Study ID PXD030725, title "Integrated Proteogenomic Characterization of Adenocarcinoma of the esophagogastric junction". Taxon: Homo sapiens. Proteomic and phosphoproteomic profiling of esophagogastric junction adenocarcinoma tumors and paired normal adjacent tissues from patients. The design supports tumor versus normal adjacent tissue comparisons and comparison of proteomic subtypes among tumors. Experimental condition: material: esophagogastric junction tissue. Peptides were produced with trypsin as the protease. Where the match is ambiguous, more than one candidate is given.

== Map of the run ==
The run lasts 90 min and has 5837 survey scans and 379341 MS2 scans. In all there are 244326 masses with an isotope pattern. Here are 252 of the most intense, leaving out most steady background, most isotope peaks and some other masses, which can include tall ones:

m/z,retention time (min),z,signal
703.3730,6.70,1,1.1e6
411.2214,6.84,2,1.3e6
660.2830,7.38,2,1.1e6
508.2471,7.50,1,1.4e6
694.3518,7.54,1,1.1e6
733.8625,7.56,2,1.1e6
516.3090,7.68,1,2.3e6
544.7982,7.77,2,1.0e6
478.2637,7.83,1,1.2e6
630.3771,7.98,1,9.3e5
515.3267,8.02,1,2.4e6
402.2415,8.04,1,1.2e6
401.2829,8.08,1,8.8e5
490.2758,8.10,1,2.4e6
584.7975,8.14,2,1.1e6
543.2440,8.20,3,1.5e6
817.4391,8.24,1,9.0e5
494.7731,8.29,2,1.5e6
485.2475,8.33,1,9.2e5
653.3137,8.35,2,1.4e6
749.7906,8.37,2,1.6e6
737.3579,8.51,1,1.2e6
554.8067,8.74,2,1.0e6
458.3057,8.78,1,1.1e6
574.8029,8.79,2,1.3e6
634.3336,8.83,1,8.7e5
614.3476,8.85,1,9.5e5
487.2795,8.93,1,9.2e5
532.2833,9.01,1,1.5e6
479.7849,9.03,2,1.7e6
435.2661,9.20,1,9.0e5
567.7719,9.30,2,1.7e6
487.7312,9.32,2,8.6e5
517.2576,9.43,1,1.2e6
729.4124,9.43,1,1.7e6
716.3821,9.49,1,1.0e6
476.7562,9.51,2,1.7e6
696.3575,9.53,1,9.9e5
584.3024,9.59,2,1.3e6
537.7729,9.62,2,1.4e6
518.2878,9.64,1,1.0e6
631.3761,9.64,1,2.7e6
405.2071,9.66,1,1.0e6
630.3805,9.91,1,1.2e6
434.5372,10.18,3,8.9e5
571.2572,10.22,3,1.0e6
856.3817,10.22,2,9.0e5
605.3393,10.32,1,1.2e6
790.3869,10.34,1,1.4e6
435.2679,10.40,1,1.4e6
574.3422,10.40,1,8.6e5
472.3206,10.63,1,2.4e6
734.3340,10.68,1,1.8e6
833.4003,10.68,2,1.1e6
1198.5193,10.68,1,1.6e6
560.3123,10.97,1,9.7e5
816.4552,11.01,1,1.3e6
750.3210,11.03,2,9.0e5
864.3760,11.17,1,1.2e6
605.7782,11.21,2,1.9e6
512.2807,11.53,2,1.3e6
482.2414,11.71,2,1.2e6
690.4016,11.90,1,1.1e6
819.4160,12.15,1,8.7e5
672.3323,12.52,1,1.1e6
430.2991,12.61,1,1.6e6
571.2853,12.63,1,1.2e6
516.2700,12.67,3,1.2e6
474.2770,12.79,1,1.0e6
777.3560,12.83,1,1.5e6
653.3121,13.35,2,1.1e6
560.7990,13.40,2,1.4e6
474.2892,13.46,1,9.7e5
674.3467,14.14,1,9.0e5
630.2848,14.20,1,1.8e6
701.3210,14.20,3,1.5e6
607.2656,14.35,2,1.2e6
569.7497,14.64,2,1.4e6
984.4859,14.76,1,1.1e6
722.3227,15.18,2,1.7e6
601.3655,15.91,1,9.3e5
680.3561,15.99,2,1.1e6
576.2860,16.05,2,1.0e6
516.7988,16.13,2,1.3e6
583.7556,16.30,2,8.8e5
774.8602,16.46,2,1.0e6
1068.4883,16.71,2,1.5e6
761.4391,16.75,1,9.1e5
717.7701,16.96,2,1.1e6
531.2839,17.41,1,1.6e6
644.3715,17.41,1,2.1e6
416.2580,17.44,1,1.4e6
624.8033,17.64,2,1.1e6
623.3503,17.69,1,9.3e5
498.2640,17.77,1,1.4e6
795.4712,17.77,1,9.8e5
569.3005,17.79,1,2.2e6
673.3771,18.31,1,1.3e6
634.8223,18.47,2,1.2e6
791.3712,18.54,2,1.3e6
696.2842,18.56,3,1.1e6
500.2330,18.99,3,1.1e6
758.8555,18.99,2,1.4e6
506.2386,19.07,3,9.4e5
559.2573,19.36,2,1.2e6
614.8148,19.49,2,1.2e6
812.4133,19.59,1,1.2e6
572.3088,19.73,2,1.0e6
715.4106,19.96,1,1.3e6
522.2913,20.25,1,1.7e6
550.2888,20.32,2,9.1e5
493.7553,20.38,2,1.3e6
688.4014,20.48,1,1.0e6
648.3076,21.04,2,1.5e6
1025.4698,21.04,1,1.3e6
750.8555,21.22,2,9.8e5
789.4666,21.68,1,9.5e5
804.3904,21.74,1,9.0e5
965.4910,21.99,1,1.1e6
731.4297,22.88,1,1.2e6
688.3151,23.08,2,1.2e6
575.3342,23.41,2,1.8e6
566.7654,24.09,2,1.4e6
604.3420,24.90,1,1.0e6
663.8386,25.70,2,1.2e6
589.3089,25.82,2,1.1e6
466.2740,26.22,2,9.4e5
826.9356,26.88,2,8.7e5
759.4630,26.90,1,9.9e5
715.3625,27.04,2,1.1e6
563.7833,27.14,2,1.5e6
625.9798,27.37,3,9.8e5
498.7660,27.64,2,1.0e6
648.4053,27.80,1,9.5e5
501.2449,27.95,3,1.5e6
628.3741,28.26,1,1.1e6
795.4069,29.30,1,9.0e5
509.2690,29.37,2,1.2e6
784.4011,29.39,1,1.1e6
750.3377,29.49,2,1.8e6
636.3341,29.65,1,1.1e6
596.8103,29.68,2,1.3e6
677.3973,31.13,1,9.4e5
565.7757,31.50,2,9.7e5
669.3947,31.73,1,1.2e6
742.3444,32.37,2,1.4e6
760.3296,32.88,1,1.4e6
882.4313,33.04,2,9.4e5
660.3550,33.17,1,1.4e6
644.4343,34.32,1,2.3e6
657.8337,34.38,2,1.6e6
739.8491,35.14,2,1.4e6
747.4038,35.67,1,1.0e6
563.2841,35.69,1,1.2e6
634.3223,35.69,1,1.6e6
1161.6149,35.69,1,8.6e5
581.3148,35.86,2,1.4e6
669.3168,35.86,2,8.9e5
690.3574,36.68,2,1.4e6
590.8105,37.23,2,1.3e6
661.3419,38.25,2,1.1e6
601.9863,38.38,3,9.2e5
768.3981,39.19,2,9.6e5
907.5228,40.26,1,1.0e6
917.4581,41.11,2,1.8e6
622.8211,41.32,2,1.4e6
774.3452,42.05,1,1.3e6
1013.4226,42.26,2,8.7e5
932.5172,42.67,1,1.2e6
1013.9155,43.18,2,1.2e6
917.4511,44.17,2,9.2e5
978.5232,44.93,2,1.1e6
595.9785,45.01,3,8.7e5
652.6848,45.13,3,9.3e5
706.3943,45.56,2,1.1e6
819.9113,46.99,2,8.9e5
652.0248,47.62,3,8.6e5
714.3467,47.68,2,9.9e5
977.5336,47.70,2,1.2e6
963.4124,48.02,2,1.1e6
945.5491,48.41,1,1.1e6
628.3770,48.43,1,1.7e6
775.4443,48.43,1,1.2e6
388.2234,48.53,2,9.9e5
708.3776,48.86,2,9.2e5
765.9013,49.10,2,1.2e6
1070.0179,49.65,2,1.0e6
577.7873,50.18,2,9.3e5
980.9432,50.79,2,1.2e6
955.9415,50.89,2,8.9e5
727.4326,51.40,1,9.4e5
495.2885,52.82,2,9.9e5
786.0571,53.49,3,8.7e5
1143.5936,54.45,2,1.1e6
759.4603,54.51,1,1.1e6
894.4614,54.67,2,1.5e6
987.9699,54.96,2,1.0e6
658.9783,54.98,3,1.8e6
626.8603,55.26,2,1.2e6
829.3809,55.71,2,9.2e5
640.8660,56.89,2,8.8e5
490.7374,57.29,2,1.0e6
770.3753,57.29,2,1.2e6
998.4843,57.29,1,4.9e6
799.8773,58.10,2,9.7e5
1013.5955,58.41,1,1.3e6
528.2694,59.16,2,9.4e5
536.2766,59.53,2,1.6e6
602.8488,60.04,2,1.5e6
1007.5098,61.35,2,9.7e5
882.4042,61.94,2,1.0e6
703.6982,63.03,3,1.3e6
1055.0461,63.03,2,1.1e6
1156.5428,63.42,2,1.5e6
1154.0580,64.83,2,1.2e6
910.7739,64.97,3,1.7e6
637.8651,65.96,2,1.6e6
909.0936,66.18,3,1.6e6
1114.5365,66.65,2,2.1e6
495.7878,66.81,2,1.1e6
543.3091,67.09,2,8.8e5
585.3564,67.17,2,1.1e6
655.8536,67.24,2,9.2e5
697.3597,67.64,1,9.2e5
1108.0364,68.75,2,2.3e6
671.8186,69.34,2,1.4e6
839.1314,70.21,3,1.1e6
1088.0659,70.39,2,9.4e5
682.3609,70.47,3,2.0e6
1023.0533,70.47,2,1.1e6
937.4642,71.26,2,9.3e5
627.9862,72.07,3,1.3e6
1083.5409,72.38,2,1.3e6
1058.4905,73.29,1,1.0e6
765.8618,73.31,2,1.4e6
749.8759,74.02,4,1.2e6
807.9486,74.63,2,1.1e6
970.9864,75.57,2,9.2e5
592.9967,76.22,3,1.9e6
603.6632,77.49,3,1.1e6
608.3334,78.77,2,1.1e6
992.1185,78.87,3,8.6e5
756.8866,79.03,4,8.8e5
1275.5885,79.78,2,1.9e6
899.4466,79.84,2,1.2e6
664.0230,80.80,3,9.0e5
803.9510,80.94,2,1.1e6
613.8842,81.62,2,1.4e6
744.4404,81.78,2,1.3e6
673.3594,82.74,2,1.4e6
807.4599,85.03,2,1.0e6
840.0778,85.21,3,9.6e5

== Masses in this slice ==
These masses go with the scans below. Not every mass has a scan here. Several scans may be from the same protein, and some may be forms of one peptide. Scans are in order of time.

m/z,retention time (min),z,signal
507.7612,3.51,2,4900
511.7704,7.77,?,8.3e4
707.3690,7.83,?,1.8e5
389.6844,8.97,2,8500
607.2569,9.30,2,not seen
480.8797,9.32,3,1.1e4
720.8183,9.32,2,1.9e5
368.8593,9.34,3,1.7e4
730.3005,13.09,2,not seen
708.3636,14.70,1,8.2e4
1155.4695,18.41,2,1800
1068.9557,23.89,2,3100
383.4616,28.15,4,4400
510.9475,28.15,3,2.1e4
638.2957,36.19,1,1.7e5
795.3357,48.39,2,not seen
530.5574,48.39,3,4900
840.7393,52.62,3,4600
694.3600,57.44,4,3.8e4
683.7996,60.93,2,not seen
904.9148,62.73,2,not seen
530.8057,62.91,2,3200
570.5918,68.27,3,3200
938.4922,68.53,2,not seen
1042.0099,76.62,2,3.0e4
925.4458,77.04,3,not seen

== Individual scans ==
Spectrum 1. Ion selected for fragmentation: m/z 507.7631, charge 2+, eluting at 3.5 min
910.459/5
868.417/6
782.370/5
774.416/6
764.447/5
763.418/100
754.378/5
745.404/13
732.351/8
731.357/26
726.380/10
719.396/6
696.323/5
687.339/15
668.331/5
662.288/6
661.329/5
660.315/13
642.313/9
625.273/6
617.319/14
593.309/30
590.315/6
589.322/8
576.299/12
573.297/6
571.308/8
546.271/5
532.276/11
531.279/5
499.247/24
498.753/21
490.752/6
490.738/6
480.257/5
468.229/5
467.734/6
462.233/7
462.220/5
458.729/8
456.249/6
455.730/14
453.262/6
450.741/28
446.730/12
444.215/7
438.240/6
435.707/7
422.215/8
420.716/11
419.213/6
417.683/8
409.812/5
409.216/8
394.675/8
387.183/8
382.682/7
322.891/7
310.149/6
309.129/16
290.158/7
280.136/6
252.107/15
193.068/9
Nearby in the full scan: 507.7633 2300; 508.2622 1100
Annotated peaks:
mz,ion
456.249,y4
593.309,y5 +H
763.418,y7 +GI
450.741,y8++ +H
252.107,b2 +NH
309.129,b3 +G
422.215,b4 +I
280.136,b5++ +H
660.315,b6 +T
731.357,b7 +A
868.417,b8 +H
438.240,y4-H2O
576.299,y5-NH3
745.404,y7-H2O
642.313,b6-H2O
498.753,parent-H2O++
499.247,parent-NH3++
310.149,int. HTA
409.216,int. GIHT
Matches:
1. NHGIHTAHK: 0.99
Source protein: Isoform 2 of Low molecular weight phosphotyrosine protein phosphatase (ACP1, P24666-2)

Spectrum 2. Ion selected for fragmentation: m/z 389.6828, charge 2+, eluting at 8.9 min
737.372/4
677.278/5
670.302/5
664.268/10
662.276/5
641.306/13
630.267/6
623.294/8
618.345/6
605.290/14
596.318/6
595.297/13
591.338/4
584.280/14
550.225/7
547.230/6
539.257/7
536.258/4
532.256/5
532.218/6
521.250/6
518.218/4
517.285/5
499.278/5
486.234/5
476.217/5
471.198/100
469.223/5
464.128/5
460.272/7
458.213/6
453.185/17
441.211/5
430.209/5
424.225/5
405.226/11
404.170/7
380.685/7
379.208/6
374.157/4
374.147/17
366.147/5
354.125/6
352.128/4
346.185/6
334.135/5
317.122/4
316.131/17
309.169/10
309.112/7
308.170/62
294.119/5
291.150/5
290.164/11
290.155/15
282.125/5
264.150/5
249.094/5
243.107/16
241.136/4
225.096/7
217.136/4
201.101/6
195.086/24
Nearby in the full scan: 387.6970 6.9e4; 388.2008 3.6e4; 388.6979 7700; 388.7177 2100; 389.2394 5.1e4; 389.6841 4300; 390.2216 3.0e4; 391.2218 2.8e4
Annotated peaks:
mz,ion
243.107,y2 +SH
374.147,y3 +M
471.198,y4 +P
584.280,y5 +I
641.306,y6 +G
195.086,b2 +HG
308.170,b3 +I
405.226,b4 +P
536.258,b5 +M
623.294,b6 +S
225.096,y2-H2O
453.185,y4-H2O
290.164,b3-H2O
605.290,b6-H2O
595.297,a6
380.685,parent-H2O++
316.131,int. PMS
Matches:
1. HGIPMSH: 0.99
Source protein: Low molecular weight phosphotyrosine protein phosphatase (ACP1, P24666)

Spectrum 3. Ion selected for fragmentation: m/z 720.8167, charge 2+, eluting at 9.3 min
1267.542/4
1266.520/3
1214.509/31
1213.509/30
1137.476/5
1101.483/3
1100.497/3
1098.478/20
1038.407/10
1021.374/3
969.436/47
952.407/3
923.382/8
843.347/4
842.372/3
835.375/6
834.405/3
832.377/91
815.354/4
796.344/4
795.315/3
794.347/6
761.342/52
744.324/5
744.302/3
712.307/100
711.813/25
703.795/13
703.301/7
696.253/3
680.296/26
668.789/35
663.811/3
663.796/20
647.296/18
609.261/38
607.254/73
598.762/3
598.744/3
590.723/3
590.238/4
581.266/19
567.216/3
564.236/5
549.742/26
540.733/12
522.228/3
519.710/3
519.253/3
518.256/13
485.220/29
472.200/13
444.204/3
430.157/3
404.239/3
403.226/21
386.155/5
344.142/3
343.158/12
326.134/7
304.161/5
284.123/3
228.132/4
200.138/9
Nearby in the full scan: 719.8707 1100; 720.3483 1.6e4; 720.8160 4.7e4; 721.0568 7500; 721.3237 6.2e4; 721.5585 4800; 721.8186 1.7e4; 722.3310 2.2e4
Annotated peaks:
mz,ion
304.161,y2 +ER
403.226,y3 +V
518.256,y4 +D
647.296,y5 +E
761.342,y6 +N
832.377,y7 +A
969.436,y8 +H
485.220,y8++
1098.478,y9 +E
549.742,y9++
1213.509,y10 +D
607.254,y10++
663.796,y11++ +I
228.132,b2 +NI
343.158,b3 +D
472.200,b4 +E
609.261,b5 +H
680.296,b6 +A
794.347,b7 +N
923.382,b8 +E
1038.407,b9 +D
519.710,b9++
1137.476,b10 +V
1266.520,b11 +E
815.354,y7-NH3
952.407,y8-NH3
540.733,y9-H2O++
598.744,y10-NH3++
326.134,b3-NH3
1021.374,b9-NH3
200.138,a2
444.204,a4
581.266,a5
711.813,parent-H2O++
712.307,parent-NH3++
344.142,int. EDV
430.157,int. ANED
1214.509,y10 M+1
Matches:
1. NIDEHANEDVER: 0.99
Source protein: Ras-related protein Rab-10 (RAB10, P61026)

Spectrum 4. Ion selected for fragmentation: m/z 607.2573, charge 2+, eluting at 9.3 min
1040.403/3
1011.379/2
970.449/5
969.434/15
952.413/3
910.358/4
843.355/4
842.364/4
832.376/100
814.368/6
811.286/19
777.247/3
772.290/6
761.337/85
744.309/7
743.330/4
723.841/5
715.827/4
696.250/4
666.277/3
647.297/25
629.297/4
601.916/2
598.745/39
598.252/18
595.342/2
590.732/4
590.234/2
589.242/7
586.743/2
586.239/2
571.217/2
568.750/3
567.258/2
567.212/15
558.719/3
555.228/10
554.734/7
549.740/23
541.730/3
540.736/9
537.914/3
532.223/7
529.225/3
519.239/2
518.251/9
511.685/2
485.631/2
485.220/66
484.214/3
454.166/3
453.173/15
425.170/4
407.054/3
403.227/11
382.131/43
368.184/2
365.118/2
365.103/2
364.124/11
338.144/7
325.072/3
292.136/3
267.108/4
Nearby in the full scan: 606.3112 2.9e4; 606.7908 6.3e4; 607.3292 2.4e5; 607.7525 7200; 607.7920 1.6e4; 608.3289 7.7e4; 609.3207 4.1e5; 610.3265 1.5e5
Relative to scan 3, the neutral mass is about 227.12 Da lighter. Recurring here: scan 3's y3, y4, y5, y6, y7, y8, y8++ and y9++. Shifted by that mass: scan 3's b6 to 453.173 (b4 here), b8 to 696.250 (b6 here), b9 to 811.286 (b7 here), b10 to 910.358 (b8 here).
Annotated peaks:
mz,ion
403.227,y3 +VER
518.251,y4 +D
647.297,y5 +E
761.337,y6 +N
832.376,y7 +A
969.434,y8 +H
485.220,y8++
549.740,y9++ +E
382.131,b3 +DEH
453.173,b4 +A
567.212,b5 +N
696.250,b6 +E
811.286,b7 +D
910.358,b8 +V
743.330,y6-H2O
744.309,y6-NH3
814.368,y7-H2O
952.413,y8-NH3
540.736,y9-H2O++
364.124,b3-H2O
511.685,b9-NH3++
598.252,parent-H2O++
598.745,parent-NH3++
267.108,int. EH
338.144,int. EHA
Matches:
1. DEHANEDVER: 0.99
Source protein: Ras-related protein Rab-10 (RAB10, P61026)

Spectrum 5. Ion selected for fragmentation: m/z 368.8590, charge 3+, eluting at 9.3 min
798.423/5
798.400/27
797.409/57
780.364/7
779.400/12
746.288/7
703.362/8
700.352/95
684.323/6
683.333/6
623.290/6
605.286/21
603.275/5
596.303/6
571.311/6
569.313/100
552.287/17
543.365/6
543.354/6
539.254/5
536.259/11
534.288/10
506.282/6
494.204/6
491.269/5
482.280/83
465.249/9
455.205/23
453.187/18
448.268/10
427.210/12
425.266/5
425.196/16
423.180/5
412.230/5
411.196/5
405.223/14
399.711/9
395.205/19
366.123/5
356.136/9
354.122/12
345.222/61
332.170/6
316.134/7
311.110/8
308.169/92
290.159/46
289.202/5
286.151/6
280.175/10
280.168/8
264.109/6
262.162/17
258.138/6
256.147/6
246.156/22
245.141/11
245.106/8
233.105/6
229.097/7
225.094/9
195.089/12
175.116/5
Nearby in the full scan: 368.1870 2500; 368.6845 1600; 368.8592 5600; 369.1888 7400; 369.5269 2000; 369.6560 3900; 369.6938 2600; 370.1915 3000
Relative to scan 2, this peptide measures about 326.20 Da heavier. Shared peaks include scan 2's b2, b3, b4, b5 and b6. Moved by the same mass: that scan's y2 to 569.313 (y5 here), y3 to 700.352 (y6 here), y4 to 797.409 (y7 here).
Annotated peaks:
mz,ion
175.116,y1 +R
246.156,y2 +A
345.222,y3 +V
482.280,y4 +H
569.313,y5 +S
700.352,y6 +M
797.409,y7 +P
195.089,b2 +HG
308.169,b3 +I
405.223,b4 +P
536.259,b5 +M
623.290,b6 +S
465.249,y4-NH3
552.287,y5-NH3
683.333,y6-NH3
779.400,y7-H2O
780.364,y7-NH3
290.159,b3-H2O
605.286,b6-H2O
280.175,a3
229.097,int. PM
356.136,int. MSH
453.187,int. PMSH
455.205,int. MSHV
Matches:
1. HGIPMSHVAR: 0.99
Source protein: Low molecular weight phosphotyrosine protein phosphatase (ACP1, P24666)

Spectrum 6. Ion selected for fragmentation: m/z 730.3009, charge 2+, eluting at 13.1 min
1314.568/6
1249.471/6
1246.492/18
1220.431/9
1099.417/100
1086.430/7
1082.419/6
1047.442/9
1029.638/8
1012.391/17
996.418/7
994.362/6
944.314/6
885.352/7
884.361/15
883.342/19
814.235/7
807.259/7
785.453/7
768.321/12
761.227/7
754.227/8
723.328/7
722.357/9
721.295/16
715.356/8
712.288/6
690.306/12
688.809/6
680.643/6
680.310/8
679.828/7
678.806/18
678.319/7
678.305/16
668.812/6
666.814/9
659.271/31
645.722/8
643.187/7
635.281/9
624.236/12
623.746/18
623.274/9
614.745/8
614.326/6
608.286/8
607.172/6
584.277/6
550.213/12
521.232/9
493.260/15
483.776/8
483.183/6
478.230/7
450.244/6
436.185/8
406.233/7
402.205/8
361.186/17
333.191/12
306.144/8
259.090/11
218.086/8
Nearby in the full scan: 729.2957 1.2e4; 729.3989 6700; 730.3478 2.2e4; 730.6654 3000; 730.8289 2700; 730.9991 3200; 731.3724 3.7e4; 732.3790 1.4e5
Annotated peaks:
mz,ion
406.233,y4
493.260,y5 +S
608.286,y6 +D
768.321,y7 +C(+57.02)
883.342,y8 +D
1012.391,y9 +E
1099.417,y10 +S
550.213,y10++
1246.492,y11 +F
623.746,y11++
659.271,y12++ +A
361.186,b4
614.745,y11-H2O++
333.191,a4
721.295,parent-H2O++
306.144,int. AFS
Matches:
1. AAAFSEDC(+57.02)DSASTK: 0.99
Source protein: Glycosyltransferase 8 domain-containing protein 1 (GLT8D1, Q68CQ7)

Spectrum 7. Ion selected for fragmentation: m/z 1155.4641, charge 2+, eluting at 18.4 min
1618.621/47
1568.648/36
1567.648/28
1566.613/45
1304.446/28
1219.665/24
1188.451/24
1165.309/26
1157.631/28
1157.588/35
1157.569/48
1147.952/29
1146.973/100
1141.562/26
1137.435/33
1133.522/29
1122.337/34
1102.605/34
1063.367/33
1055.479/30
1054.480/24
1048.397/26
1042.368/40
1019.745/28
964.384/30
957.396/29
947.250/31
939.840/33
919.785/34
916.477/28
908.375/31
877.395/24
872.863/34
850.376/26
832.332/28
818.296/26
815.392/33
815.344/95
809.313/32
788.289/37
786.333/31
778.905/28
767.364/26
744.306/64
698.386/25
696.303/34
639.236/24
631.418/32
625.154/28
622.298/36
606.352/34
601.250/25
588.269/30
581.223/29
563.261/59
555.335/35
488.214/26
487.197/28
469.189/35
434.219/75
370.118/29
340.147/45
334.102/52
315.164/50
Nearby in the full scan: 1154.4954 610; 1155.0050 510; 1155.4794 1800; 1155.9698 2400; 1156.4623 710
Annotated peaks:
mz,ion
434.219,y4
563.261,y5 +E
908.375,y8 +SEE
1566.613,y14
487.197,b4
744.306,b6 +QE
815.344,b7 +A
1188.451,b10 +DEE
1618.621,b14
340.147,b3-H2O
469.189,b4-H2O
1042.368,b9-NH3
Matches:
1. VEEEQEADEEDVSEEEAESK: 0.90
Source protein: Thioredoxin-related transmembrane protein 1 (TMX1, Q9H3N1)

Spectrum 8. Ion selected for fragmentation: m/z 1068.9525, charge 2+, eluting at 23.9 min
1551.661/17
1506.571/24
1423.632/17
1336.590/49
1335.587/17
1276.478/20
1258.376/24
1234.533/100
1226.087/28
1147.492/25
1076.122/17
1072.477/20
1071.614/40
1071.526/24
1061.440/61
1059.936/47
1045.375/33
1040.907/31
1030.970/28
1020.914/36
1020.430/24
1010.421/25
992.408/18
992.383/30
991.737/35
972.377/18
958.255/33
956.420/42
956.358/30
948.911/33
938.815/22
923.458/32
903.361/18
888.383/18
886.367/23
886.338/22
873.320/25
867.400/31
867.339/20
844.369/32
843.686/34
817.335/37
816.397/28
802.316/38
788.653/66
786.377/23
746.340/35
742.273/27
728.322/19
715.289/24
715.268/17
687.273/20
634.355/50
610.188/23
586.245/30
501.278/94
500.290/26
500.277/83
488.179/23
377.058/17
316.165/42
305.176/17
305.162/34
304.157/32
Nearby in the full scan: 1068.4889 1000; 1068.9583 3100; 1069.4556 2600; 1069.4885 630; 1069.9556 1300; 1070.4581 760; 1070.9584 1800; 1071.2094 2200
Annotated peaks:
mz,ion
304.157,y2 +ER
500.277,y4 +PV
746.340,y6 +DM
1147.492,y10
1234.533,y11 +S
1335.587,y12 +T
1551.661,y14 +ES
586.245,b5
715.289,b6 +E
802.316,b7 +S
903.361,b8 +T
1506.571,b14
728.322,y6-H2O
817.335,y15-NH3++
886.338,b8-NH3
972.377,b9-H2O
1059.936,parent-H2O++
Matches:
1. NENEVESTSSANEDMPVER: 0.99
Source protein: Retinoic acid receptor RXR-alpha (RXRA, P19793)

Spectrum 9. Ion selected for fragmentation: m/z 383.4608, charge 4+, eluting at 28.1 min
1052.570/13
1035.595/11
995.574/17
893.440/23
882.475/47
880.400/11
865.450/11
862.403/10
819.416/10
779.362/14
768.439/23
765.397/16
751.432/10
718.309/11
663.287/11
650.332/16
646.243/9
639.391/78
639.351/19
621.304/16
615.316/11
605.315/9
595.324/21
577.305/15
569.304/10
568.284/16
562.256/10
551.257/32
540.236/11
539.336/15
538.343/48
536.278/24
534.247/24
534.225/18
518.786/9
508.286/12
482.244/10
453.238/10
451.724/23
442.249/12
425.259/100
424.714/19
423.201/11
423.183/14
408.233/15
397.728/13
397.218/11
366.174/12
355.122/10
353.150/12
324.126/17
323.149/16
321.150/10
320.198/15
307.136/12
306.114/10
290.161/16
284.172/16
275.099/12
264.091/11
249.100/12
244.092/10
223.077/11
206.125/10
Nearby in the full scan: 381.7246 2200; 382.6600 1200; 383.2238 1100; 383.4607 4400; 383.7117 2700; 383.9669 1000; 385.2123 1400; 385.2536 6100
Annotated peaks:
mz,ion
425.259,y3 +HIR
538.343,y4 +I
639.391,y5 +T
320.198,y5++
768.439,y6 +E
882.475,y7 +N
995.574,y8 +L
1052.570,y9 +G
595.324,y10++ +H
397.218,y10+++
536.278,b5
408.233,y3-NH3
865.450,y7-NH3
508.286,a5
324.126,int. EHG
366.174,int. VEH
Matches:
1. LVEHGLNETIHIR: 0.99
Source protein: Nucleoporin p54 (NUP54, Q7Z3B4)

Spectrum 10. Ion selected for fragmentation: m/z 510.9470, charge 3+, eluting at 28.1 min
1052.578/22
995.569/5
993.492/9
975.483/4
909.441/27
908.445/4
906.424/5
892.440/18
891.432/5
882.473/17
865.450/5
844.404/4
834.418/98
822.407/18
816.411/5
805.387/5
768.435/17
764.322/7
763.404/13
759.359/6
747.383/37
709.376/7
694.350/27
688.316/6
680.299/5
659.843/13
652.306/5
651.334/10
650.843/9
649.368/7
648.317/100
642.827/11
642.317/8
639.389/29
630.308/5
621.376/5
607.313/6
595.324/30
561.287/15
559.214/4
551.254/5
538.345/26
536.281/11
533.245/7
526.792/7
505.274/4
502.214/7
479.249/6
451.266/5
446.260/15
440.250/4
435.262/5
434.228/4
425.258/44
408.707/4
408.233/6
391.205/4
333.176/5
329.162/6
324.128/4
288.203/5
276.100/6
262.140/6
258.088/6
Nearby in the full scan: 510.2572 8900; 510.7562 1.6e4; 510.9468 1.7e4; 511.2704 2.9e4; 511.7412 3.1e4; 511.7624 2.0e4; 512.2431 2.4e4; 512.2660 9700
Same neutral mass as scan 9, at another charge and at about the same time. Recurring here: scan 9's y3, y4, y5, y6, y7, y8, y9 and y10++.
Annotated peaks:
mz,ion
288.203,y2 +IR
425.258,y3 +H
538.345,y4 +I
639.389,y5 +T
768.435,y6 +E
882.473,y7 +N
995.569,y8 +L
1052.578,y9 +G
526.792,y9++
595.324,y10++ +H
659.843,y11++ +E
709.376,y12++ +V
536.281,b5
649.368,b6 +L
763.404,b7 +N
892.440,b8 +E
993.492,b9 +T
408.233,y3-NH3
621.376,y5-H2O
865.450,y7-NH3
650.843,y11-H2O++
651.334,y11-NH3++
975.483,b9-H2O
505.274,parent-NH3+++
324.128,int. EHG
Matches:
1. LVEHGLNETIHIR: 0.99
Source protein: Nucleoporin p54 (NUP54, Q7Z3B4)
Apparently also in the isolation window: GMSVSDLADK (2+), giving y2 262.140, b3 276.100, y3 333.176, y4 446.260, y5 561.287, y6 648.317, y7 747.383, y8 834.418

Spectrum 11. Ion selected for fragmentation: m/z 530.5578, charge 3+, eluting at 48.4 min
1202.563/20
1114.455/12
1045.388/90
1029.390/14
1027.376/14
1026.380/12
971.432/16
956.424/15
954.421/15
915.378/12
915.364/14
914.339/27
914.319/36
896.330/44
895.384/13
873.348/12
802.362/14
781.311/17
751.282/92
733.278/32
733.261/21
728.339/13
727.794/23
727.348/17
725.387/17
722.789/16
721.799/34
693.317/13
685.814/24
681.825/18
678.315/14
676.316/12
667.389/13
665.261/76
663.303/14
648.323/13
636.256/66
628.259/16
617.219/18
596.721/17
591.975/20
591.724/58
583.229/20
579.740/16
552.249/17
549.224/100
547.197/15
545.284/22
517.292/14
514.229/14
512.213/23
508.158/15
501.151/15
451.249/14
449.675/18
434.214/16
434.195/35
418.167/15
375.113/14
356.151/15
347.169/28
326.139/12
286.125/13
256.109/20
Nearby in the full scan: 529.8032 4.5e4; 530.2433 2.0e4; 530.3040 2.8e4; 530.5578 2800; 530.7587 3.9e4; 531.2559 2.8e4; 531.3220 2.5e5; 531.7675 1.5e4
Annotated peaks:
mz,ion
347.169,y3 +DGR
434.195,y4 +S
549.224,y5 +D
636.256,y6 +S
751.282,y7 +D
914.339,y8 +Y
1045.388,y9 +M
591.724,y10++ +H
665.261,y11++ +F
721.799,y12++ +L
545.284,b4
676.316,b5 +M
954.421,b7 +YD
733.278,y7-H2O
896.330,y8-H2O
1027.376,y9-H2O
517.292,a4
375.113,int. DSDG
547.197,int. HMYD
Matches:
1. FLFHMYDSDSDGR: 0.99
Source protein: Calcineurin B homologous protein 3 (TESC, Q96BS2)

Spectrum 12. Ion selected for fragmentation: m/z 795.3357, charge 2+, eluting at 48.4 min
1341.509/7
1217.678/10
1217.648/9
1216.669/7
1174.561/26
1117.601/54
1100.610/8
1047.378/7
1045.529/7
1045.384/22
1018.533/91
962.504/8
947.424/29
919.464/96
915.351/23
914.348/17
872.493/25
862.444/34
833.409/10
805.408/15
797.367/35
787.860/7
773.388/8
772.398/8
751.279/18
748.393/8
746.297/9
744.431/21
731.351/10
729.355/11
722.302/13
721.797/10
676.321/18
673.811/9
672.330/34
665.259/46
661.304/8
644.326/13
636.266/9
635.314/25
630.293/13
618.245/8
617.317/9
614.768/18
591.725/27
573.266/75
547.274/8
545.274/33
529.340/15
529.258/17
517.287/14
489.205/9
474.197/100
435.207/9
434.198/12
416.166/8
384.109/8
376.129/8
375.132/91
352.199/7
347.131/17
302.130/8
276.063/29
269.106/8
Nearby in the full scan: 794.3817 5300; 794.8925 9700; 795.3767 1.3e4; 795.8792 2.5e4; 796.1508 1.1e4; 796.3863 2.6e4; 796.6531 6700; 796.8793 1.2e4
Same neutral mass as scan 11, in a different charge state and at about the same time. The peaks in common include that scan's y4, y6, y7, y8, y9, y10++, y11++ and y12++.
Annotated peaks:
mz,ion
434.198,y4
636.266,y6 +SD
751.279,y7 +D
914.348,y8 +Y
1045.384,y9 +M
591.725,y10++ +H
665.259,y11++ +F
721.797,y12++ +L
676.321,b5
618.245,y6-H2O
722.302,y12++ M+1
Matches:
1. FLFHMYDSDSDGR: 0.90
Source protein: Calcineurin B homologous protein 3 (TESC, Q96BS2)
Apparently also in the isolation window: C(+57.02)DVVVVGGGISGMAAAK (2+), giving b2 276.063, b3 375.132, b4 474.197, b5 573.266, y7 635.314, b7 729.355, y10 862.444, y11 919.464, y12 1018.533, y13 1117.601, y14 1216.669

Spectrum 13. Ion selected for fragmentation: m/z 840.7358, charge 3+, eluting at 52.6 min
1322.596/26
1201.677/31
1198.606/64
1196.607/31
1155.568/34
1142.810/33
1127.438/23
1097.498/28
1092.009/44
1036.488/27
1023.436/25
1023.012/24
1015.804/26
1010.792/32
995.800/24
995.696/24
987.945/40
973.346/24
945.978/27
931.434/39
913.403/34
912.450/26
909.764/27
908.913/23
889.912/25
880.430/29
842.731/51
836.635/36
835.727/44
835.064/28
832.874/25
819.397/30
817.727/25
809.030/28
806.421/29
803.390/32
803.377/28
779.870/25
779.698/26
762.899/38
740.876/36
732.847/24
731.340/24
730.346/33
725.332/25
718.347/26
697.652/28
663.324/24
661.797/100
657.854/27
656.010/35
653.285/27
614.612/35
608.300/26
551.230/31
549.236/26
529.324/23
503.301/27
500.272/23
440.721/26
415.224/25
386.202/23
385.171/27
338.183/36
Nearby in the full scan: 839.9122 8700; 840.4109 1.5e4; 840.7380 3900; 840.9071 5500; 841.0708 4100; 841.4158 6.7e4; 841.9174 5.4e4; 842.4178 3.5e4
Annotated peaks:
mz,ion
338.183,y2 +YR
880.430,y6
440.721,y6++
1097.498,y8 +GC(+57.02)
549.236,y8++
1322.596,y10 +PQ
661.797,y10++
718.347,y11++ +L
987.945,y16++
730.346,y18+++ +TL
1198.606,b11
740.876,b14++ +PQG
945.978,b17++ +C(+57.02)HI
1092.009,b19++ +YE
1023.436,y7-NH3
653.285,y10-NH3++
835.064,parent-NH3+++
Matches:
1. LAFTLDHETGLPQGC(+57.02)HIYEYR: 0.90
Source protein: DIS3-like exonuclease 2 (DIS3L2, Q8IYB7)

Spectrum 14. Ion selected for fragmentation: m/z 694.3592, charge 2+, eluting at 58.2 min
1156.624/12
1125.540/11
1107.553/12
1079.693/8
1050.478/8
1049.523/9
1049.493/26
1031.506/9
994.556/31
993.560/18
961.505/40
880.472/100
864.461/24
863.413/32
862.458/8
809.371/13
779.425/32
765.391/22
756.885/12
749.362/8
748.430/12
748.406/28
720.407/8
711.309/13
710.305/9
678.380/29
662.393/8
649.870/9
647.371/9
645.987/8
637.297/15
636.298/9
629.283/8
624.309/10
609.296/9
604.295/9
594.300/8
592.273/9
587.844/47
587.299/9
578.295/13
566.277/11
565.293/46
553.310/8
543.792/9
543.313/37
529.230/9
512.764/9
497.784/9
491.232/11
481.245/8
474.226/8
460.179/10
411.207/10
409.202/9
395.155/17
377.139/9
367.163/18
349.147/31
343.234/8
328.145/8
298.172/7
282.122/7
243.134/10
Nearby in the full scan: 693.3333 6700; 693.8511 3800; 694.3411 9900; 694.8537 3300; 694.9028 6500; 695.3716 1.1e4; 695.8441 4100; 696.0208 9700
Annotated peaks:
mz,ion
409.202,y3 +DFK
565.293,y5 +GV
678.380,y6 +I
779.425,y7 +T
880.472,y8 +T
993.560,y9 +I
1156.624,y10 +Y
395.155,b4
609.296,b6 +IT
862.458,y8-H2O
377.139,b4-H2O
961.505,b10-H2O
367.163,a4
Matches:
1. SGSYITTIGVDFK: 0.99
Source protein: Ras-related protein Rab-35 (RAB35, Q15286)

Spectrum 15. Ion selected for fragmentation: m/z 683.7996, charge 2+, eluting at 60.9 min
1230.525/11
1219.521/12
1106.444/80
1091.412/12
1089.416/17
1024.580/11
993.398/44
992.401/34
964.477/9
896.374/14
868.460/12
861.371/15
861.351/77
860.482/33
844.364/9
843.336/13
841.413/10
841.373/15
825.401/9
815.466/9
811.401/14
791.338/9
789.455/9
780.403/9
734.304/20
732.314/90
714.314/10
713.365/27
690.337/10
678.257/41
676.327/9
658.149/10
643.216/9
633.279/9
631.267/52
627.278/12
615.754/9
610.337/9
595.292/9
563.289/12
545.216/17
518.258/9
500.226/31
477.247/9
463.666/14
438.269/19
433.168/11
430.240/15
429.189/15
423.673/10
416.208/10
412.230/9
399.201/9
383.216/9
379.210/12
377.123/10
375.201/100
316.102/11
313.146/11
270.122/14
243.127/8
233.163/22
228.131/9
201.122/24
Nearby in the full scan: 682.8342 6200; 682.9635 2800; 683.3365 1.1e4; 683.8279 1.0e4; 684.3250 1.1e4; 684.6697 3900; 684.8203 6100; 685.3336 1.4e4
Annotated peaks:
mz,ion
316.102,y2 +C(+57.02)H
429.189,y3 +L
500.226,y4 +A
631.267,y5 +M
732.314,y6 +T
861.351,y7 +E
992.401,y8 +M
1106.444,y9 +N
1219.521,y10 +L
375.201,b3 +FLN
1089.416,y9-NH3
233.163,a2
228.131,int. LN
Matches:
1. FLNMETMALC(+57.02)H: 0.99
Source protein: Calcineurin B homologous protein 3 (TESC, Q96BS2)

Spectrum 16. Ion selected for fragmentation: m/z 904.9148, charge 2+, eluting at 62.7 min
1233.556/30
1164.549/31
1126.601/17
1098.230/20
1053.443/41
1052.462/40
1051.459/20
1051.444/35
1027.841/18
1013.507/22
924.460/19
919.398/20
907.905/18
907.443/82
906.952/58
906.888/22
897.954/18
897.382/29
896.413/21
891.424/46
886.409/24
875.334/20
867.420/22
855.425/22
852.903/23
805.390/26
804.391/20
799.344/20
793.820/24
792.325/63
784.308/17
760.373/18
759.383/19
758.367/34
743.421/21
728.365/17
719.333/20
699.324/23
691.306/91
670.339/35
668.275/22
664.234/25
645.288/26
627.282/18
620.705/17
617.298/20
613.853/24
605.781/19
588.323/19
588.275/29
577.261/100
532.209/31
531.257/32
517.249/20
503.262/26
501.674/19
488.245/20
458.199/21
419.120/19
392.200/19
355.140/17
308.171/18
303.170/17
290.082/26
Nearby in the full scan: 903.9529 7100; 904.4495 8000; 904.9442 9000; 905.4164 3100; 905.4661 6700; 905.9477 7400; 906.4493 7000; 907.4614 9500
Annotated peaks:
mz,ion
577.261,y5
691.306,y6 +N
804.391,y7 +L
891.424,y8 +S
1051.459,y9 +C(+57.02)
1164.549,y10 +L
645.288,b5
758.367,b6 +L
627.282,b5-H2O
617.298,a5
896.413,parent-NH3++
419.120,int. C(+57.02)EE
532.209,int. LC(+57.02)EE
Matches:
1. LLC(+57.02)EELC(+57.02)SLNPMSDK: 0.90
Source protein: DIS3-like exonuclease 2 (DIS3L2, Q8IYB7)

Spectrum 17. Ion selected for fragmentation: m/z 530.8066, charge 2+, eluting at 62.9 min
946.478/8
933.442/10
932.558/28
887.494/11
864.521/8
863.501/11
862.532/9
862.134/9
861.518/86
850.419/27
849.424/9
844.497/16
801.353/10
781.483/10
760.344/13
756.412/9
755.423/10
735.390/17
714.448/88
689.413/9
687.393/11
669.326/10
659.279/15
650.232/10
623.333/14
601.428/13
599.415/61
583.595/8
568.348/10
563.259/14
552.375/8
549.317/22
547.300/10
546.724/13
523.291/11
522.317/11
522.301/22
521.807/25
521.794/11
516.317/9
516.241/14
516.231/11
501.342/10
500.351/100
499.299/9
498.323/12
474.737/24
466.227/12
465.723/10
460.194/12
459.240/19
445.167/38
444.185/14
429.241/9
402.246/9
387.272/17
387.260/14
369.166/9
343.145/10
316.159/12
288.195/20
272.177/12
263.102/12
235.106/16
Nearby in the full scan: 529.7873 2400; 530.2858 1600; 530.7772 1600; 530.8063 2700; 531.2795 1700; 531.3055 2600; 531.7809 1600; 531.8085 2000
Annotated peaks:
mz,ion
387.272,y3 +VLR
500.351,y4 +L
599.415,y5 +V
714.448,y6 +D
861.518,y7 +F
932.558,y8 +A
844.497,y7-NH3
444.185,b4-H2O
445.167,b4-NH3
755.423,b7-H2O
521.807,parent-H2O++
522.301,parent-NH3++
235.106,int. FD-CO
263.102,int. FD
Matches:
1. QAFDVLVLR: 0.99
Source protein: DIS3-like exonuclease 2 (DIS3L2, Q8IYB7)

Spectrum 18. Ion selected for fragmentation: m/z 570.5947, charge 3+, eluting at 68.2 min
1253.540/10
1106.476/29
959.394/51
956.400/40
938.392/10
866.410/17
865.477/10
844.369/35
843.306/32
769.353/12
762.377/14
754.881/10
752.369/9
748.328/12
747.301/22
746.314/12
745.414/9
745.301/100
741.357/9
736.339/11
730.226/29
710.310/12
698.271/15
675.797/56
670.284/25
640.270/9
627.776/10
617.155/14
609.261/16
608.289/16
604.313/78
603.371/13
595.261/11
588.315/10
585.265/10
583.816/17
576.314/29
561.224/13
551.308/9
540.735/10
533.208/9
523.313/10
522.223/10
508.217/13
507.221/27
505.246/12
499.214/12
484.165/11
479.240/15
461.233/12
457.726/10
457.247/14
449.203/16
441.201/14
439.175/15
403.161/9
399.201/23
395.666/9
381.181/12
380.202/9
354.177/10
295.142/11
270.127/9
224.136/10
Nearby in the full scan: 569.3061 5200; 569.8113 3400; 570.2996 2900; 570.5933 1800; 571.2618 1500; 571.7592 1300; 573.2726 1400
Annotated peaks:
mz,ion
399.201,y3 +HDK
745.301,y5 +C(+57.02)W
844.369,y6 +V
959.394,y7 +D
1106.476,y8 +F
1253.540,y9 +F
675.797,y10++ +P
457.247,b4
604.313,b5 +F
866.410,b7 +FD
381.181,y3-H2O
748.328,y11-H2O++
576.314,a5
439.175,int. WHD
507.221,int. PFFD
Matches:
1. PVYPFFDVC(+57.02)WHDK: 0.99
Source protein: Tripartite motif-containing protein 72 (TRIM72, Q6ZMU5)

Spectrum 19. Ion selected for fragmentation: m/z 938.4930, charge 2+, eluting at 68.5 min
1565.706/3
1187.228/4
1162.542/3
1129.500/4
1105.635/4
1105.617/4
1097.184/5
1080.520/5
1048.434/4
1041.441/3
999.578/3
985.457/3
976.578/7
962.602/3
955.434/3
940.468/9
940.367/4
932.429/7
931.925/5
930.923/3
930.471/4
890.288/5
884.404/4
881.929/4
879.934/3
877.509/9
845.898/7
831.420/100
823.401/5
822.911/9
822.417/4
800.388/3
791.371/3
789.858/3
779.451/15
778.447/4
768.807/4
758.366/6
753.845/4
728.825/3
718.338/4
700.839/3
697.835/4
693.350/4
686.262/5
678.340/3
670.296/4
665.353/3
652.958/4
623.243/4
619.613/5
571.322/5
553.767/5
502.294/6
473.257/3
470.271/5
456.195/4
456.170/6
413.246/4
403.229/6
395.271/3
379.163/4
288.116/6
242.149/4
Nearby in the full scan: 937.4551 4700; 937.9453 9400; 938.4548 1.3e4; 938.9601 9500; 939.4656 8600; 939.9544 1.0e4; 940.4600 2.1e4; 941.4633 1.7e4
Annotated peaks:
mz,ion
403.229,y3 +VER
502.294,y4 +V
665.353,y5 +Y
778.447,y6 +I
877.509,y7 +V
976.578,y8 +V
1105.617,y9 +E
831.420,y14++
670.296,b6
822.417,y14-H2O++
822.911,y14-NH3++
1080.520,b10-H2O
456.170,int. PDDQ
686.262,int. PDDQTE
Matches:
1. TLPDDQTEVVIYVVER: 0.99
Source protein: Nucleoporin p54 (NUP54, Q7Z3B4)

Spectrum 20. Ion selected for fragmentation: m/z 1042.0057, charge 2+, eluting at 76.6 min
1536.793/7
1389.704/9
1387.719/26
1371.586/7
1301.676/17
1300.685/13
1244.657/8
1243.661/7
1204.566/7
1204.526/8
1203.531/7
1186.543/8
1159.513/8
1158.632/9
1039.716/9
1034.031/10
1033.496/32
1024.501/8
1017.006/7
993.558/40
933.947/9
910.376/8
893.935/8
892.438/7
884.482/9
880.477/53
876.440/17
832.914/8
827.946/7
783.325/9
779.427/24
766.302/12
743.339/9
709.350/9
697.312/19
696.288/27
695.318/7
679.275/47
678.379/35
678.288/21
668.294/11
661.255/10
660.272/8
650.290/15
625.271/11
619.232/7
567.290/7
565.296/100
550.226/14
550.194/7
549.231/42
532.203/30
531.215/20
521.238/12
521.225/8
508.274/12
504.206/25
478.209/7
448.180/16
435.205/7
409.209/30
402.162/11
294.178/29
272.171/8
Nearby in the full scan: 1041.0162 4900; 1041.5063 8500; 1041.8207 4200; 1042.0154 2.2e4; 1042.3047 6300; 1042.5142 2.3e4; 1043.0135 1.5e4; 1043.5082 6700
Compared with scan 14, the neutral mass is about 695.29 Da heavier. Recurring here: scan 14's y3, y5, y6, y7, y8 and y9.
Annotated peaks:
mz,ion
294.178,y2 +FK
409.209,y3 +D
508.274,y4 +V
565.296,y5 +G
678.379,y6 +I
779.427,y7 +T
880.477,y8 +T
993.558,y9 +I
1243.661,y11 +SY
1300.685,y12 +G
1387.719,y13 +S
448.180,b4
549.231,b5 +T
696.288,b6 +F
783.325,b7 +S
1203.531,b11
531.215,b5-H2O
532.203,b5-NH3
678.288,b6-H2O
679.275,b6-NH3
766.302,b7-NH3
521.238,a5
1033.496,parent-NH3++
402.162,int. ADNT
1204.526,b11 M+1
1244.657,y11 M+1
Matches:
1. FADNTFSGSYITTIGVDFK: 0.99
Source protein: Ras-related protein Rab-35 (RAB35, Q15286)

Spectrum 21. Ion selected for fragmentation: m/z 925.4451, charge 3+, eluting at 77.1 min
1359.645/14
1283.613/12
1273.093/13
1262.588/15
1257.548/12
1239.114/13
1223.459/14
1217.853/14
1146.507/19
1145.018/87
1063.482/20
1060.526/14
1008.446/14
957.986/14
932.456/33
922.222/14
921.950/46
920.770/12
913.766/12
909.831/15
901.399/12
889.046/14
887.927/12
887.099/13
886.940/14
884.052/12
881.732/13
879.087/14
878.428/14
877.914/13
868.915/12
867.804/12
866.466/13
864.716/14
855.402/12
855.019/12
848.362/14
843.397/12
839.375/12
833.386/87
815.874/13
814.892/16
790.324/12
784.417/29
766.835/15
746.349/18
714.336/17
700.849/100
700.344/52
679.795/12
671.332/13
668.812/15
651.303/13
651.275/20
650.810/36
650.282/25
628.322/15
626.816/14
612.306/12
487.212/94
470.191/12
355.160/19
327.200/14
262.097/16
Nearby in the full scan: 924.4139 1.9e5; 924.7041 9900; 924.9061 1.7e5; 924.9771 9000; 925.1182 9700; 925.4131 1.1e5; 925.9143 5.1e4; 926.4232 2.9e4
Annotated peaks:
mz,ion
746.349,y6
833.386,y7 +S
932.456,y8 +V
1060.526,y10 +GA
1262.588,y12 +DS
887.927,y16++
671.332,b6
784.417,b7 +I
1273.093,y23-NH3++
Matches:
1. LVTDQNISENWVIDSGAVSDWNVGR: 0.90
Source protein: a variant or close relative of Low molecular weight phosphotyrosine protein phosphatase (ACP1, P24666)

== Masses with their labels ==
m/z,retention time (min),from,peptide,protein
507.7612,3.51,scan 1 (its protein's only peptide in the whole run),NHGIHTAHK,ACP1 (rests on one peptide)
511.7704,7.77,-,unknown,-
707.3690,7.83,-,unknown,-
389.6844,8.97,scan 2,HGIPMSH,ACP1
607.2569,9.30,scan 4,DEHANEDVER,RAB10
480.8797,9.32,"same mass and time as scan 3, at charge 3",NIDEHANEDVER,RAB10
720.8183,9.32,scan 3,NIDEHANEDVER,RAB10
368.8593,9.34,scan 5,HGIPMSHVAR,ACP1
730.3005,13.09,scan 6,AAAFSEDC(+57.02)DSASTK,GLT8D1
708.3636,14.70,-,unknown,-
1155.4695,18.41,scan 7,VEEEQEADEEDVSEEEAESK,TMX1
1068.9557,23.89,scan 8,NENEVESTSSANEDMPVER,RXRA
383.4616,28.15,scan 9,LVEHGLNETIHIR,NUP54
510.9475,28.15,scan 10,LVEHGLNETIHIR,NUP54
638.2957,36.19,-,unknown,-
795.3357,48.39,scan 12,FLFHMYDSDSDGR,TESC
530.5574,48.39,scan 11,FLFHMYDSDSDGR,TESC
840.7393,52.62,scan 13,LAFTLDHETGLPQGC(+57.02)HIYEYR,DIS3L2
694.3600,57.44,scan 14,SGSYITTIGVDFK,RAB35
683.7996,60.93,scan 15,FLNMETMALC(+57.02)H,TESC
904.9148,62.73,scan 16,LLC(+57.02)EELC(+57.02)SLNPMSDK,DIS3L2
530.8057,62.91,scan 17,QAFDVLVLR,DIS3L2
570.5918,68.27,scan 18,PVYPFFDVC(+57.02)WHDK,TRIM72
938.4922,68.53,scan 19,TLPDDQTEVVIYVVER,NUP54
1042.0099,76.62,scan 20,FADNTFSGSYITTIGVDFK,RAB35
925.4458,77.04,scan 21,LVTDQNISENWVIDSGAVSDWNVGR,a variant or close relative of ACP1

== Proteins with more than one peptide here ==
- Scans 2, 5 and 21: 3 peptides of Low molecular weight phosphotyrosine protein phosphatase (ACP1, P24666) or of its close relatives.
- Scans 3 and 4: 2 peptides of Ras-related protein Rab-10 (RAB10, P61026). These scans cover residues 106-117 of its 200 residues.
- Scans 9, 10 and 19: 2 peptides of Nucleoporin p54 (NUP54, Q7Z3B4). These scans cover residues 232-247 and 490-502 of its 507 residues.
- Scans 11, 12 and 15: 2 peptides of Calcineurin B homologous protein 3 (TESC, Q96BS2). These scans cover residues 117-129 and 204-214 of its 214 residues.
- Scans 13, 16 and 17: 3 peptides of DIS3-like exonuclease 2 (DIS3L2, Q8IYB7). These scans cover residues 447-461, 556-576 and 780-788 of its 885 residues.
- Scans 14 and 20: 2 peptides of Ras-related protein Rab-35 (RAB35, Q15286). These scans cover residues 28-46 of its 201 residues.